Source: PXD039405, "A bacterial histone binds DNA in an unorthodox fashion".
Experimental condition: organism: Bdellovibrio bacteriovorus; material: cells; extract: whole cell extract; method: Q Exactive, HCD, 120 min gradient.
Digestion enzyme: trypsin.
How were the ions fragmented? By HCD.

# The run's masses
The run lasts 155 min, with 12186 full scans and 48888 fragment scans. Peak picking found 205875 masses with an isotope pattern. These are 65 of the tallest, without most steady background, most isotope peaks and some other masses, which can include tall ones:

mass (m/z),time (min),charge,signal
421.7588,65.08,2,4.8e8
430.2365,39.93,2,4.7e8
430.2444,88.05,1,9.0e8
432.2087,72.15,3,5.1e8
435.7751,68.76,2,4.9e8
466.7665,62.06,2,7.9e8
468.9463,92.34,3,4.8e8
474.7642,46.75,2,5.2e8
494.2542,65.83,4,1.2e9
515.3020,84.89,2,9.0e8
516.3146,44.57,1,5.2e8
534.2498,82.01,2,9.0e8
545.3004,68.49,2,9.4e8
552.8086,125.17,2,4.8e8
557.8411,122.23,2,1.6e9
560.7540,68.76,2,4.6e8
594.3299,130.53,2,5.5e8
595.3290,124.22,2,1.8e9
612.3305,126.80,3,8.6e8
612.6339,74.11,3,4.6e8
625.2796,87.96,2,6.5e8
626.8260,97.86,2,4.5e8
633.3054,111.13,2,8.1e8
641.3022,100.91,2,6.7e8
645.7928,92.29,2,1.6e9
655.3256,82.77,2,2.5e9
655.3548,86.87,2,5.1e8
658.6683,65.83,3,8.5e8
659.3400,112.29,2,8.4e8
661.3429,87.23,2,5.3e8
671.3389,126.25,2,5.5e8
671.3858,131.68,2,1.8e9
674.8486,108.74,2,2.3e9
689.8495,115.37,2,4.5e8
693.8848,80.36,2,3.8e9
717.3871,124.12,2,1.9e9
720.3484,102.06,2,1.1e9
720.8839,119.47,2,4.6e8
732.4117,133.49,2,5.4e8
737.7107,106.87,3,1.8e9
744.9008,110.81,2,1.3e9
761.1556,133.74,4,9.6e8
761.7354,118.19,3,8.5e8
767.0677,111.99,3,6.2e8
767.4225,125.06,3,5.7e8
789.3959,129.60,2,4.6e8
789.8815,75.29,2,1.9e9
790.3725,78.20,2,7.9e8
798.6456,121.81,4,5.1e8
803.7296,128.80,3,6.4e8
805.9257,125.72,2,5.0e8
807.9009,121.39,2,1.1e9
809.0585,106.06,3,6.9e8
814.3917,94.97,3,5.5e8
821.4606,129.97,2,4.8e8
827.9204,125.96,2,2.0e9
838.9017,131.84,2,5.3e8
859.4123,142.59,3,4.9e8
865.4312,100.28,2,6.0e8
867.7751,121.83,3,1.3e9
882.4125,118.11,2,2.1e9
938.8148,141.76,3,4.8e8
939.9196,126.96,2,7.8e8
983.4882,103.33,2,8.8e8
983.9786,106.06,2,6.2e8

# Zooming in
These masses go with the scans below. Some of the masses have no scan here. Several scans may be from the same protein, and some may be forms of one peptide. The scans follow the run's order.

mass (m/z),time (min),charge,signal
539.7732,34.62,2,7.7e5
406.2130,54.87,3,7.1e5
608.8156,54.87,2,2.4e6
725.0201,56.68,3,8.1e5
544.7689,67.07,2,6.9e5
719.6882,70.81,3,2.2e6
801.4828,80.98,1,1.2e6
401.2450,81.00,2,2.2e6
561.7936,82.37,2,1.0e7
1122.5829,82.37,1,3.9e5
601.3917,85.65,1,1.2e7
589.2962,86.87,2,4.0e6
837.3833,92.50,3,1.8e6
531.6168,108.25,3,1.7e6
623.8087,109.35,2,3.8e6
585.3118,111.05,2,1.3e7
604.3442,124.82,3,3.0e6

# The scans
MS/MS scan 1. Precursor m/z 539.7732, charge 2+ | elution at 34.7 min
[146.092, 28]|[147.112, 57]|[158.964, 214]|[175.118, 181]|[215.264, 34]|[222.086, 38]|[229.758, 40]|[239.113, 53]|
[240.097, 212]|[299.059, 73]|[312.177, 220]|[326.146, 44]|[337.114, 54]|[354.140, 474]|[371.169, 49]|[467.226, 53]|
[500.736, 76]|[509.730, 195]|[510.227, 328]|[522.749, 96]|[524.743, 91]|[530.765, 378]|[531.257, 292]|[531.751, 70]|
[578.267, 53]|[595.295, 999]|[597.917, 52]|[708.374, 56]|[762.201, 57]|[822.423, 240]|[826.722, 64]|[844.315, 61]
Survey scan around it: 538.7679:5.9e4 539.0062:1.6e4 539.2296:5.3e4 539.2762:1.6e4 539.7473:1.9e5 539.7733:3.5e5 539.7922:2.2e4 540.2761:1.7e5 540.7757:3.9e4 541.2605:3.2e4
Peak labels:
- y1, 175.118
- b2-H2O, 239.113
- b2-NH3, 240.097
- y2, 312.177
- b3-NH3, 354.140
- b3, 371.169
- b4-NH3, 467.226
- prec-H2O++, 530.765
- prec-NH3++, 531.257
- y5-NH3, 578.267
- y5, 595.295
- y6, 708.374
- y7, 822.423
Call: QQNLPGEHR
Probability: 99%

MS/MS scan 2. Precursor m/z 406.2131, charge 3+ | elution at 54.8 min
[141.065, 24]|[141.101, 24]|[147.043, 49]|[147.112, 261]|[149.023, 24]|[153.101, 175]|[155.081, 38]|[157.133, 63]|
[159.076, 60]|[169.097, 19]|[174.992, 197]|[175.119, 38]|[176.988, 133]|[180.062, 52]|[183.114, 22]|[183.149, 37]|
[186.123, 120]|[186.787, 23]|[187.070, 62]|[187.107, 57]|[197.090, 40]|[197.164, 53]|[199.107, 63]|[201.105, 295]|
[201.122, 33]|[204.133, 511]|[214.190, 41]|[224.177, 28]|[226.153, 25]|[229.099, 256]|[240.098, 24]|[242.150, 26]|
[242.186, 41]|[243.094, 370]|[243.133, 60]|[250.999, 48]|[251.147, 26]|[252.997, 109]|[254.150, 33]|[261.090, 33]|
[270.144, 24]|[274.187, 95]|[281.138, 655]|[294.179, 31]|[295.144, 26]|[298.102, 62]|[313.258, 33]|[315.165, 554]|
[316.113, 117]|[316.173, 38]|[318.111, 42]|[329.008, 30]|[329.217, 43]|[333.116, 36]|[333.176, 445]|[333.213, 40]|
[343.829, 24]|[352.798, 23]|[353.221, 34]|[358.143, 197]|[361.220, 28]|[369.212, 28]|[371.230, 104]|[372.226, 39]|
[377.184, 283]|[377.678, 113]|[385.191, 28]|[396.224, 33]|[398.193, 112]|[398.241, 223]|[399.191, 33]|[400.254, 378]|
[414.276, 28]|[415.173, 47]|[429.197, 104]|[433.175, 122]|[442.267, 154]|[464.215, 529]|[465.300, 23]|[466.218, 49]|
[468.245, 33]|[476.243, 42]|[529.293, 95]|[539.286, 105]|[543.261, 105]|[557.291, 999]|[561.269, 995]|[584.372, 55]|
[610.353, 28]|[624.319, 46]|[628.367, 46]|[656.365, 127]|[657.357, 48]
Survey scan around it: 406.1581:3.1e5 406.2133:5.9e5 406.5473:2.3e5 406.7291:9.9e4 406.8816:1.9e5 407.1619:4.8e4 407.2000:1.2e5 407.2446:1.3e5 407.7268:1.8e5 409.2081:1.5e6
Peak labels:
- y1, 147.112
- internal AD-CO, 159.076
- y2-H2O, 186.123
- internal AD, 187.070
- y2-NH3, 187.107
- internal PM-CO, 201.105
- y2, 204.133
- a2, 214.190
- b2-H2O, 224.177
- internal PM, 229.099
- b2, 242.186
- internal IE, 243.133
- internal ME, 261.090
- b5-H2O++, 270.144
- y5++, 281.138
- internal EAD-H2O, 298.102
- y3-H2O, 315.165
- internal EAD, 316.113
- internal MEG, 318.111
- y3, 333.176
- b3-H2O, 353.221
- internal PME, 358.143
- b3, 371.230
- internal IEAD, 429.197
- b4, 442.267
- y4, 464.215
- a5, 529.293
- b5-H2O, 539.286
- y5-H2O, 543.261
- b5, 557.291
- y5, 561.269
- a6, 628.367
- b6, 656.365
Call: KIEADVPMEGK
Probability: 99%

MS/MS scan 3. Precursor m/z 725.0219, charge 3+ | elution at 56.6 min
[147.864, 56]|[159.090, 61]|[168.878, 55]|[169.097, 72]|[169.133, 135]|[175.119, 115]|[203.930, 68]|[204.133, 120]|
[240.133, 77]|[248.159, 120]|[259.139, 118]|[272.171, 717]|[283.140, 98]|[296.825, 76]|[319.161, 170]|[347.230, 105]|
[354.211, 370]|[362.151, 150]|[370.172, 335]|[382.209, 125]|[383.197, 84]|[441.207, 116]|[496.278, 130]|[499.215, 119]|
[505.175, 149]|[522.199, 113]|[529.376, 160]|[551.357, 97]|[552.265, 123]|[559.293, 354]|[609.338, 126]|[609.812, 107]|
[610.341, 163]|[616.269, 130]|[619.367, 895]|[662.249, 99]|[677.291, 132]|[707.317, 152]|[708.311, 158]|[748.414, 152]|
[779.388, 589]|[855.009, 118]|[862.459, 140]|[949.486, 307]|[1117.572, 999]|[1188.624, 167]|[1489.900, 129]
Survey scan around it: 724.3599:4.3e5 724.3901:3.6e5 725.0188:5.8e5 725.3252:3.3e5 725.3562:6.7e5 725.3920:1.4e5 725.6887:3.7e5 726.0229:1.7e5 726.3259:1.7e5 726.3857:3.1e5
Peak labels:
- internal AP, 169.097
- y1, 175.119
- internal APA, 240.133
- y2, 272.171
- b4, 283.140
- a5, 354.211
- internal PSGQ, 370.172
- b5, 382.209
- internal PSGQA, 441.207
- internal PASNE, 499.215
- y10++, 559.293
- b7, 616.269
- y5, 619.367
- y6, 748.414
- y15++, 779.388
- y7, 862.459
- y8, 949.486
- y10, 1117.572
- y11, 1188.624
Call: AGGPVSM(+15.99)PSGQAPASNEPLHPR
Probability: 99%

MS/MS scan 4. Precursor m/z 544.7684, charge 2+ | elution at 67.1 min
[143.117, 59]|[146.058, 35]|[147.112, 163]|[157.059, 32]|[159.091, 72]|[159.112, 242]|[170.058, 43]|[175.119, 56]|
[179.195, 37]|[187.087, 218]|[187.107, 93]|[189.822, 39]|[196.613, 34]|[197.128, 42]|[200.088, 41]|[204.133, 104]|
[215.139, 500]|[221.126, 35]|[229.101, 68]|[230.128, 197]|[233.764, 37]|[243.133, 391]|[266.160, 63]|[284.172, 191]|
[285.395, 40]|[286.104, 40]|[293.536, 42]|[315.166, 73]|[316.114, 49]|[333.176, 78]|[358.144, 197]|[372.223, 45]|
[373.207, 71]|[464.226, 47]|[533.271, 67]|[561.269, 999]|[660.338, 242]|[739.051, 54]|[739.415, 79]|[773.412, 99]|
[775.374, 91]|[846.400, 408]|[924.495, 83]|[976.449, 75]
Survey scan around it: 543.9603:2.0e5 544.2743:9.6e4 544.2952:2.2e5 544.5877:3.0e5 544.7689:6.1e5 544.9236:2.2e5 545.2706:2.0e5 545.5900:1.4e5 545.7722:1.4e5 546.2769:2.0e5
Against scan 2, this peptide measures about 128.10 Da lighter. Shared peaks include scan 2's y1, y2, y3 and y5. Shifted by that mass: scan 2's b3 to 243.133 (b2 here).
Peak labels:
- y1, 147.112
- y2-NH3, 187.107
- internal VP, 197.128
- y2, 204.133
- a2, 215.139
- internal PM, 229.101
- b2, 243.133
- y3-H2O, 315.166
- internal EAD, 316.114
- y3, 333.176
- internal PME, 358.144
- y5, 561.269
- y6, 660.338
- y8, 846.400
Call: IEADVPMEGK
Probability: 99%

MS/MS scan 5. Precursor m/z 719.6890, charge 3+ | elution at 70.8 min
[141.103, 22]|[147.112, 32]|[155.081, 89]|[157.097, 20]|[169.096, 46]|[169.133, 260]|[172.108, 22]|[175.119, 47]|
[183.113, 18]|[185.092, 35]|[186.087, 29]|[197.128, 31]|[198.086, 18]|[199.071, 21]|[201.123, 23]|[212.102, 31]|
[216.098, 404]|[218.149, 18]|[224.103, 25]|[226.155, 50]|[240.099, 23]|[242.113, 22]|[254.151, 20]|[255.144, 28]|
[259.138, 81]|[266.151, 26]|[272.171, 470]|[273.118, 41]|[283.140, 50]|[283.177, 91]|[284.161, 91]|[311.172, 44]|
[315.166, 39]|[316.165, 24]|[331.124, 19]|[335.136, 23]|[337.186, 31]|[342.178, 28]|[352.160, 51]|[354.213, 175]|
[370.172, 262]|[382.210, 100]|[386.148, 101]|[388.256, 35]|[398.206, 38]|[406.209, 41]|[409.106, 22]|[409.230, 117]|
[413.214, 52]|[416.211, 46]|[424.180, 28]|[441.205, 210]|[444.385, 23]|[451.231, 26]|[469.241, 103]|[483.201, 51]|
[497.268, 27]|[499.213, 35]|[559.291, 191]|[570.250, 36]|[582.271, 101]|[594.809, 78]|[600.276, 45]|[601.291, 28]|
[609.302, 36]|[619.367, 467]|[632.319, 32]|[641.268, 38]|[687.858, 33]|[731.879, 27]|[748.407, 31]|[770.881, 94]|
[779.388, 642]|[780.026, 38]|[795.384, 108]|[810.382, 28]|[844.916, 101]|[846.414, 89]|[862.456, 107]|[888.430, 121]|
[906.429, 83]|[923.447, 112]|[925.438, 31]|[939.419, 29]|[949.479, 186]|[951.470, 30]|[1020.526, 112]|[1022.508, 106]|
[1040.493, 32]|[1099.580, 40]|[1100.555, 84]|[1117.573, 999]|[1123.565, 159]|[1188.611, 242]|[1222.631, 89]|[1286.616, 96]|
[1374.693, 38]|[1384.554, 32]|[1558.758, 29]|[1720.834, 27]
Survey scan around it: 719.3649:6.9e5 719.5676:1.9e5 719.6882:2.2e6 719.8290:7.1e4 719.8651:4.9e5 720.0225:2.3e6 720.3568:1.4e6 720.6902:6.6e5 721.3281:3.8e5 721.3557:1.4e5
Relative to scan 3, this peptide measures about 16.00 Da lighter. The peaks in common include that scan's y5, y6, y7, y8, y10, y10++, y11 and y15++. Moved by the same mass: that scan's b7 to 600.276.
Peak labels:
- internal AP-CO, 141.103
- internal GP, 155.081
- internal PS-CO, 157.097
- internal AP, 169.096
- internal PV-CO, 169.133
- y1, 175.119
- internal PS, 185.092
- b3, 186.087
- internal PV, 197.128
- internal GGP, 212.102
- internal PSG-H2O, 224.103
- internal PSG, 242.113
- internal GPV, 254.151
- y2-NH3, 255.144
- internal PVS-H2O, 266.151
- y2, 272.171
- internal SGQ, 273.118
- b4, 283.140
- internal PVS, 284.161
- internal GGPV, 311.172
- internal SNE, 331.124
- a5, 354.213
- internal PSGQ, 370.172
- b5, 382.210
- y3, 409.230
- b6-H2O, 451.231
- b6, 469.241
- internal PASNE, 499.213
- y10++, 559.291
- b7-H2O, 582.271
- y11++, 594.809
- b7, 600.276
- y5, 619.367
- y6, 748.407
- y15-NH3++, 770.881
- y15++, 779.388
- y16++, 844.916
- y7, 862.456
- y17++, 888.430
- y8, 949.479
- y9, 1020.526
- b12, 1040.493
- y10-H2O, 1099.580
- y10-NH3, 1100.555
- y10, 1117.573
- y11, 1188.611
Call: AGGPVSMPSGQAPASNEPLHPR
Probability: 99%

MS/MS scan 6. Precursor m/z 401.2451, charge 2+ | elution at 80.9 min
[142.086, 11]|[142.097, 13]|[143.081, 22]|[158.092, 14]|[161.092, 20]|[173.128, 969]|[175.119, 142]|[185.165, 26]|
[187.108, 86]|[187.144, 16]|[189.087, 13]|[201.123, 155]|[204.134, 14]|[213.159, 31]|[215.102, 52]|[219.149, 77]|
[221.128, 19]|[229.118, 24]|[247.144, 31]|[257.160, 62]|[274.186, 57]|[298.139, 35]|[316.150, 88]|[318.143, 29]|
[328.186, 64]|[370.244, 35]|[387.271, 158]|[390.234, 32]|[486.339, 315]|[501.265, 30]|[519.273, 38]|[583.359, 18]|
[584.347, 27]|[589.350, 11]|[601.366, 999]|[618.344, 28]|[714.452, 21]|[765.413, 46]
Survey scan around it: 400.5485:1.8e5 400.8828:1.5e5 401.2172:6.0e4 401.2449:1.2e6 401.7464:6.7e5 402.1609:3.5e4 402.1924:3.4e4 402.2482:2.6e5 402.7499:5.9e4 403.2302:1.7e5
Peak labels:
- y1-NH3, 158.092
- a2, 173.128
- y1, 175.119
- internal VL-CO, 185.165
- internal DV-CO, 187.108
- b2, 201.123
- internal VL, 213.159
- internal DV, 215.102
- internal LD, 229.118
- y2-NH3, 257.160
- y2, 274.186
- b3-H2O, 298.139
- b3, 316.150
- internal LDV, 328.186
- y3-NH3, 370.244
- y3, 387.271
- y4, 486.339
- y5-H2O, 583.359
- y5, 601.366
- y6, 714.452
Call: SLDVLVR
Probability: 99%

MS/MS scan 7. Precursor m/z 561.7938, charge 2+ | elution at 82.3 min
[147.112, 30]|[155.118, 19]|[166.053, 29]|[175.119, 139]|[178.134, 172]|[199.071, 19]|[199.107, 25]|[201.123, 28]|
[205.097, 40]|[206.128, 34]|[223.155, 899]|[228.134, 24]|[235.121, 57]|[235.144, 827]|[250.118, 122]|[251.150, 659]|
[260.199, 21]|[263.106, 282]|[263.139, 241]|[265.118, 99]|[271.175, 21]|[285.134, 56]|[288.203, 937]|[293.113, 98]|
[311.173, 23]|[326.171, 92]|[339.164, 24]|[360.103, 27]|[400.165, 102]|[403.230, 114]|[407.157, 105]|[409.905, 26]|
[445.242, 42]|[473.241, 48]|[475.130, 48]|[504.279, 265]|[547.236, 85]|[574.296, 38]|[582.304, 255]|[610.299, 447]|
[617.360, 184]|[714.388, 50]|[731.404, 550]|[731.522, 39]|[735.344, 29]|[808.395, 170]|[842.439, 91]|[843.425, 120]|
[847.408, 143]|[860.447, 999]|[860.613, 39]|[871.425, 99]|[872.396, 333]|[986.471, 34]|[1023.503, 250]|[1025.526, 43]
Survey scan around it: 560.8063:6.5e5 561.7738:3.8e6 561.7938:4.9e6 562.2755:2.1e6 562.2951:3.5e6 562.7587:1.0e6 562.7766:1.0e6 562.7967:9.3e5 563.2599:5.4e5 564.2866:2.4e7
Peak labels:
- y1, 175.119
- internal NL, 228.134
- a2, 235.144
- b2, 263.139
- internal YE-CO, 265.118
- y2-NH3, 271.175
- y2, 288.203
- internal YE, 293.113
- y3, 403.230
- internal YEN, 407.157
- y4, 504.279
- y5, 617.360
- y6, 731.404
- y7-H2O, 842.439
- y7-NH3, 843.425
- y7, 860.447
- y8, 1023.503
Call: VYENLTDIR
Probability: 99%

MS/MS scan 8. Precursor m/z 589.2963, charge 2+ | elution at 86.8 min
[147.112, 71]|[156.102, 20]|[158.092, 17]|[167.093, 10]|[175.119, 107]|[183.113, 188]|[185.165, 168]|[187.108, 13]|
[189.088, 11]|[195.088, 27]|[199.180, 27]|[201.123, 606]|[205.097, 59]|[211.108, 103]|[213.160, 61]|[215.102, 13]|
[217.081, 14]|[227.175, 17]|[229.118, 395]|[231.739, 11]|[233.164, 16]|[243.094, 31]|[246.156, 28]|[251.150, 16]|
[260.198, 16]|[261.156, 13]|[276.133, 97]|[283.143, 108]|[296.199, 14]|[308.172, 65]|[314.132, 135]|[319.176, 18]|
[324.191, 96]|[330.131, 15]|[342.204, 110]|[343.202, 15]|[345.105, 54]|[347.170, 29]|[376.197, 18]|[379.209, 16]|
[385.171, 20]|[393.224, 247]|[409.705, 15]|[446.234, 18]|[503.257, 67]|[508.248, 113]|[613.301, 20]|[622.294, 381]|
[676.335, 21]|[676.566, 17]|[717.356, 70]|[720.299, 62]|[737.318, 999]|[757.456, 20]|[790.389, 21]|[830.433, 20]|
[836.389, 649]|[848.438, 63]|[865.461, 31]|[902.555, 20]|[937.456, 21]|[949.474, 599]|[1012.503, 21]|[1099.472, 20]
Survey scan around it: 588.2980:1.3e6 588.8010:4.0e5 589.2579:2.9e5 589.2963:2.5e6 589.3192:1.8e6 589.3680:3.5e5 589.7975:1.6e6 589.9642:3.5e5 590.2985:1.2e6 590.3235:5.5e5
Peak labels:
- y1-NH3, 158.092
- y1, 175.119
- internal VL-CO, 185.165
- internal VD-CO, 187.108
- a2, 201.123
- b2-H2O, 211.108
- internal VL, 213.160
- internal VD, 215.102
- b2, 229.118
- y2, 246.156
- b3-H2O, 324.191
- b3, 342.204
- internal DND, 345.105
- y3-NH3, 376.197
- y3, 393.224
- y4, 508.248
- y5, 622.294
- y6-NH3, 720.299
- y6, 737.318
- y7, 836.389
- y8, 949.474
Call: EVLVDNDFAR
Probability: 99%

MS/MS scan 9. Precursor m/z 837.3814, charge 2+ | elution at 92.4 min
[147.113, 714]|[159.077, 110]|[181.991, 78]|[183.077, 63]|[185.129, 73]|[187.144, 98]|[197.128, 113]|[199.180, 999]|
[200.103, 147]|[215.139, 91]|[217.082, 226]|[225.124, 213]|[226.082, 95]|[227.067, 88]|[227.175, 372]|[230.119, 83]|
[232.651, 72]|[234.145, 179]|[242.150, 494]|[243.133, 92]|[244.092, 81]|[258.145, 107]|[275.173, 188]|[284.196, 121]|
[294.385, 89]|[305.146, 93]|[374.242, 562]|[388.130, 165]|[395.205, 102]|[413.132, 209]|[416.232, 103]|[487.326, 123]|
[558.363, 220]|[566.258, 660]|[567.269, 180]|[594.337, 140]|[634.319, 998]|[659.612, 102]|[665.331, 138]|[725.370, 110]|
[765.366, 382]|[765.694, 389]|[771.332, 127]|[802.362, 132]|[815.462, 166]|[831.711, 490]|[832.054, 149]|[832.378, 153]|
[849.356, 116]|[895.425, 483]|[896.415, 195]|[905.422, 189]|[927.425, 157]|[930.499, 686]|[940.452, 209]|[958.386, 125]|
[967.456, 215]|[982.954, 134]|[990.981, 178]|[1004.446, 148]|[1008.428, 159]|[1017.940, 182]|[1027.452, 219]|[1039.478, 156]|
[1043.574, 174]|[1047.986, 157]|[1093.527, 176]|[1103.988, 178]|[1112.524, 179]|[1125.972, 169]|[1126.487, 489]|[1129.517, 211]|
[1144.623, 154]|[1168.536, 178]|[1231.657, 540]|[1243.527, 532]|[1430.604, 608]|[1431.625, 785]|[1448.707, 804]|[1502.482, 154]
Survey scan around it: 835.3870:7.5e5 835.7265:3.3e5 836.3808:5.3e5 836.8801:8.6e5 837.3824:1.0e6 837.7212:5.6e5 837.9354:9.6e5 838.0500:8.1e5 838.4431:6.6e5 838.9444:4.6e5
Peak labels: -
Call: unknown
Some peaks fit a peptide that may have been co-isolated: IIGC(+57.02)STIDQEALVQK, 2+, precursor 837.94. Ions: y1 147.113, b2 227.175, y2 275.173, b3 284.196, y3 374.242, y4 487.326, y5 558.363, y7 815.462, y9 1043.574, y10 1144.623, y11 1231.657, y13 1448.707

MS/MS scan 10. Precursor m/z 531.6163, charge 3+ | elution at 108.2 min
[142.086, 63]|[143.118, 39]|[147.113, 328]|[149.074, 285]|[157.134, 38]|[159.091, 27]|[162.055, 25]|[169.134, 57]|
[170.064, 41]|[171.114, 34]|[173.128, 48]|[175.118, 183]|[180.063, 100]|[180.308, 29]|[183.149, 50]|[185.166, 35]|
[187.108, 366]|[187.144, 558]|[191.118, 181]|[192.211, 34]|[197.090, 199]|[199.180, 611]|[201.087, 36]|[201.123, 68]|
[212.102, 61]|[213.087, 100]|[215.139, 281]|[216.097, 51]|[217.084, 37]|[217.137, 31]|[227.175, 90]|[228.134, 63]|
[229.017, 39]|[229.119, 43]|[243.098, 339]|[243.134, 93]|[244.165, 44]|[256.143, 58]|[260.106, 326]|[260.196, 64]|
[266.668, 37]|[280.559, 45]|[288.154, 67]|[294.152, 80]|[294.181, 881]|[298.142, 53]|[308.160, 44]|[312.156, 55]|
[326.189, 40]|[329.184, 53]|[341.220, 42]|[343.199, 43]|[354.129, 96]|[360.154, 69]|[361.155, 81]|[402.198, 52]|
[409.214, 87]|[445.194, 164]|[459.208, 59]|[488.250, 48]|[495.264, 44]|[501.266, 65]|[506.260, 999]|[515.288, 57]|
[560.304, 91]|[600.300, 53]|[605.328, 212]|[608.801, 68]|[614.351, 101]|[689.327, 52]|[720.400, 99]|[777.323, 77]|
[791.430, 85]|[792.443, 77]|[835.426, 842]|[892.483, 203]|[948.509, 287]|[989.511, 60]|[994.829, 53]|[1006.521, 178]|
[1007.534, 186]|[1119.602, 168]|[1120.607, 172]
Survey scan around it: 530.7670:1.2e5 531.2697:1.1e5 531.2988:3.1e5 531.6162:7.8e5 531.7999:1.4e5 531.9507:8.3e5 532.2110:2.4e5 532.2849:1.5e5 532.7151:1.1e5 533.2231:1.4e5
Peak labels: -
Call: no peptide assigned

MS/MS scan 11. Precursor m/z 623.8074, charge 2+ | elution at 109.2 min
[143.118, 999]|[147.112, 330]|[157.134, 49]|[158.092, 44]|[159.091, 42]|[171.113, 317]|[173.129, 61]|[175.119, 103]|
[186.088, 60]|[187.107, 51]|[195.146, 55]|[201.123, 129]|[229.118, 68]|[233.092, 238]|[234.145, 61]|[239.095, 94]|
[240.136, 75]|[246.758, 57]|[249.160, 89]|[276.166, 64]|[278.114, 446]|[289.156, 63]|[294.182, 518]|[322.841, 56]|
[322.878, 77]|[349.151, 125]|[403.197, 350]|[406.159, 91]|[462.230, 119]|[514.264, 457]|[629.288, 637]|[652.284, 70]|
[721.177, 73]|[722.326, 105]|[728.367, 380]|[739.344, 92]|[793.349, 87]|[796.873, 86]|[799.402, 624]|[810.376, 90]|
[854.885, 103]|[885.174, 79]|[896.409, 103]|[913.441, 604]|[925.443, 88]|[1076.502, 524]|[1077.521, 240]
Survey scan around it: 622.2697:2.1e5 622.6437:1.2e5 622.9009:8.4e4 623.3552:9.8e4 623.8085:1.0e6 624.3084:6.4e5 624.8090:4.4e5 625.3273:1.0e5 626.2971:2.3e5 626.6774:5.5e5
Peak labels:
- a2, 143.118
- y1, 147.112
- internal NA-CO, 158.092
- b2, 171.113
- internal NA, 186.088
- internal YN, 278.114
- y2, 294.182
- internal YNA, 349.151
- y4, 514.264
- y5, 629.288
- y6, 728.367
- y7, 799.402
- y8-NH3, 896.409
- y8, 913.441
- y9, 1076.502
Call: GIYNAVDGYFK
Probability: 99%

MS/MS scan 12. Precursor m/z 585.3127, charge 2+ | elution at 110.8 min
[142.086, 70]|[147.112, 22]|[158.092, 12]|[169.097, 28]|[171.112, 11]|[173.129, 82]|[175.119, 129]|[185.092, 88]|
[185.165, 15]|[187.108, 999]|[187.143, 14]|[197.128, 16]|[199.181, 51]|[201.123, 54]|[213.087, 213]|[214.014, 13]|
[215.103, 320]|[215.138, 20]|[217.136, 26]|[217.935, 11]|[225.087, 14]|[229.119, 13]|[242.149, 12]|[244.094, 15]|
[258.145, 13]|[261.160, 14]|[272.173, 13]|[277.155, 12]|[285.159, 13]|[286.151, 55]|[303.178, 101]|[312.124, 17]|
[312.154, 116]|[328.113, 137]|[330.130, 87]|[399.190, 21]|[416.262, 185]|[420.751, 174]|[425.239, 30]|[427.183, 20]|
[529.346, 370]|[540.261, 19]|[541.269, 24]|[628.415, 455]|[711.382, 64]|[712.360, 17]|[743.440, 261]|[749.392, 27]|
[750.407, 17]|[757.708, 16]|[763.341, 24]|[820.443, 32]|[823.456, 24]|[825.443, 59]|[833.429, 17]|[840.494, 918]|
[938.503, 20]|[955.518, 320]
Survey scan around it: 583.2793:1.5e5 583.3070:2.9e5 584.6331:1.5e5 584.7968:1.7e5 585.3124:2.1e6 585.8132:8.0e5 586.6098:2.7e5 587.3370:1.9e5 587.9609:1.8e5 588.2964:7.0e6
Peak labels:
- y1-NH3, 158.092
- y1, 175.119
- internal DP-CO, 185.092
- a2, 187.108
- internal DP, 213.087
- b2, 215.103
- internal LQ, 242.149
- y2-NH3, 286.151
- y2, 303.178
- internal VDP, 312.154
- internal DPD, 328.113
- b3, 330.130
- a4, 399.190
- y3, 416.262
- y7++, 420.751
- internal PDVL, 425.239
- b4, 427.183
- y4, 529.346
- y5, 628.415
- y6, 743.440
- y7, 840.494
- y8-NH3, 938.503
- y8, 955.518
Call: DVDPDVLLQR
Probability: 99%

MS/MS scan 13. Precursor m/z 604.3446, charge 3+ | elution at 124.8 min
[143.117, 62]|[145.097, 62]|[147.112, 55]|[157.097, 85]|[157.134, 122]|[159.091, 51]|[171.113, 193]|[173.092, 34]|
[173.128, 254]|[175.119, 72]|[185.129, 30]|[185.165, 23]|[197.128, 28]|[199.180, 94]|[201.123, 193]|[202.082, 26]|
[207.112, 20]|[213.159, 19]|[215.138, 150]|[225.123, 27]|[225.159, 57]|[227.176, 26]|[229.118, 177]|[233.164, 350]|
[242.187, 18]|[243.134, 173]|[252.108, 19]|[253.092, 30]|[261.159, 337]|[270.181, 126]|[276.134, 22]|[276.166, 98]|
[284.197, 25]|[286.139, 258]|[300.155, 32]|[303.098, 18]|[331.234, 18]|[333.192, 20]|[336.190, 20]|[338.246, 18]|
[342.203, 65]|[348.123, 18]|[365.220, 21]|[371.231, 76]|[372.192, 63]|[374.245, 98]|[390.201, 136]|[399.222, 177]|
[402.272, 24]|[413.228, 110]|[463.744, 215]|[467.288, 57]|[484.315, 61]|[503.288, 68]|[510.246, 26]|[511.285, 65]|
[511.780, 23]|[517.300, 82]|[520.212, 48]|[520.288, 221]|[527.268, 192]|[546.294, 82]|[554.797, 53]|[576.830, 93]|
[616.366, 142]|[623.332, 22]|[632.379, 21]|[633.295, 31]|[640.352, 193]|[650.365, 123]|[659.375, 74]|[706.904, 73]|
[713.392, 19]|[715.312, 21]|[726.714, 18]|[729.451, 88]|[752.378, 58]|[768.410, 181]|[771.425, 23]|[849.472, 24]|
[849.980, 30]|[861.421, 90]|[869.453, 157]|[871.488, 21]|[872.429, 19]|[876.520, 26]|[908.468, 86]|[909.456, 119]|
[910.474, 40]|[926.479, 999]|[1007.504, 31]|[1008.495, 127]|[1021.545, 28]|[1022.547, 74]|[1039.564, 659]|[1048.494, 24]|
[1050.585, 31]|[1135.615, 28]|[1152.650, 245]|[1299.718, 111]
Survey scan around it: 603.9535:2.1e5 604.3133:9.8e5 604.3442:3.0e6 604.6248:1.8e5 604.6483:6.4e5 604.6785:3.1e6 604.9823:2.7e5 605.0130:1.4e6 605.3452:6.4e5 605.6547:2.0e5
Peak labels:
- a2, 143.117
- internal GV, 157.097
- b2, 171.113
- y1, 175.119
- internal II-CO, 199.180
- internal VE-CO, 201.123
- internal EL-CO, 215.138
- internal EL-H2O, 225.123
- internal II, 227.176
- internal VE, 229.118
- internal LF-CO, 233.164
- a3, 242.187
- internal EL, 243.134
- internal NH, 252.108
- internal LF, 261.159
- b3, 270.181
- y2, 276.166
- internal IIG, 284.197
- internal GVE, 286.139
- internal VEL, 342.203
- a4, 371.231
- internal ELF-H2O, 372.192
- internal LFI, 374.245
- internal ELF, 390.201
- b4, 399.222
- y3, 413.228
- y8++, 463.744
- internal ELFI, 503.288
- y4-NH3, 510.246
- y9-H2O++, 511.285
- y9++, 520.288
- y4, 527.268
- y10++, 576.830
- y5-NH3, 623.332
- y5, 640.352
- y11++, 650.365
- b6, 659.375
- y12++, 706.904
- y6, 768.410
- y13++, 771.425
- y15++, 849.472
- y15++ isotope, 849.980
- y7, 869.453
- y8-H2O, 908.468
- y8-NH3, 909.456
- y8, 926.479
- y9-H2O, 1021.545
- y9, 1039.564
- y10-NH3, 1135.615
- y10, 1152.650
- y11, 1299.718
Call: LGVELFIIGTQLNHTR
Probability: 99%

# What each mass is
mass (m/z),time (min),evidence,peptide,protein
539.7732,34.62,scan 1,QQNLPGEHR,PNPLA domain-containing protein (Q6MGP2)
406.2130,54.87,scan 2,KIEADVPMEGK,Lipoprotein (Q6MM41)
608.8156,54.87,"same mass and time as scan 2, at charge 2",KIEADVPMEGK,Lipoprotein (Q6MM41)
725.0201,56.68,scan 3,AGGPVSM(+15.99)PSGQAPASNEPLHPR,Lipoprotein (Q6MM41)
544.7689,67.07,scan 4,IEADVPMEGK,Lipoprotein (Q6MM41)
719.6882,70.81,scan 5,AGGPVSMPSGQAPASNEPLHPR,Lipoprotein (Q6MM41)
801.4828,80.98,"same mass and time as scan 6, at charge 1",SLDVLVR,Lipoprotein (Q6MM41)
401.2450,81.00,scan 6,SLDVLVR,Lipoprotein (Q6MM41)
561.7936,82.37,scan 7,VYENLTDIR,Lipoprotein (Q6MM41)
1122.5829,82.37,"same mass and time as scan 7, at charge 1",VYENLTDIR,Lipoprotein (Q6MM41)
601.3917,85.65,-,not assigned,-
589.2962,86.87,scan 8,EVLVDNDFAR,PNPLA domain-containing protein (Q6MGP2)
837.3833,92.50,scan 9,not assigned,-
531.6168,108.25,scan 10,not assigned,-
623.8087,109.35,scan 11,GIYNAVDGYFK,PNPLA domain-containing protein (Q6MGP2)
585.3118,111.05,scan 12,DVDPDVLLQR,Lipoprotein (Q6MM41)
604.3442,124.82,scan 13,LGVELFIIGTQLNHTR,PNPLA domain-containing protein (Q6MGP2)

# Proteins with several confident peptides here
- Scans 1, 8, 11 and 13: 4 peptides of PNPLA domain-containing protein (Bd3882, Q6MGP2). These scans cover residues 165-190 and 316-335 of its 399 residues.
- Scans 2, 3, 4, 5, 6, 7 and 12: 6 peptides of Lipoprotein (Bd1804, Q6MM41). These scans cover residues 50-56, 225-244, 277-298 and 309-318 of its 379 residues.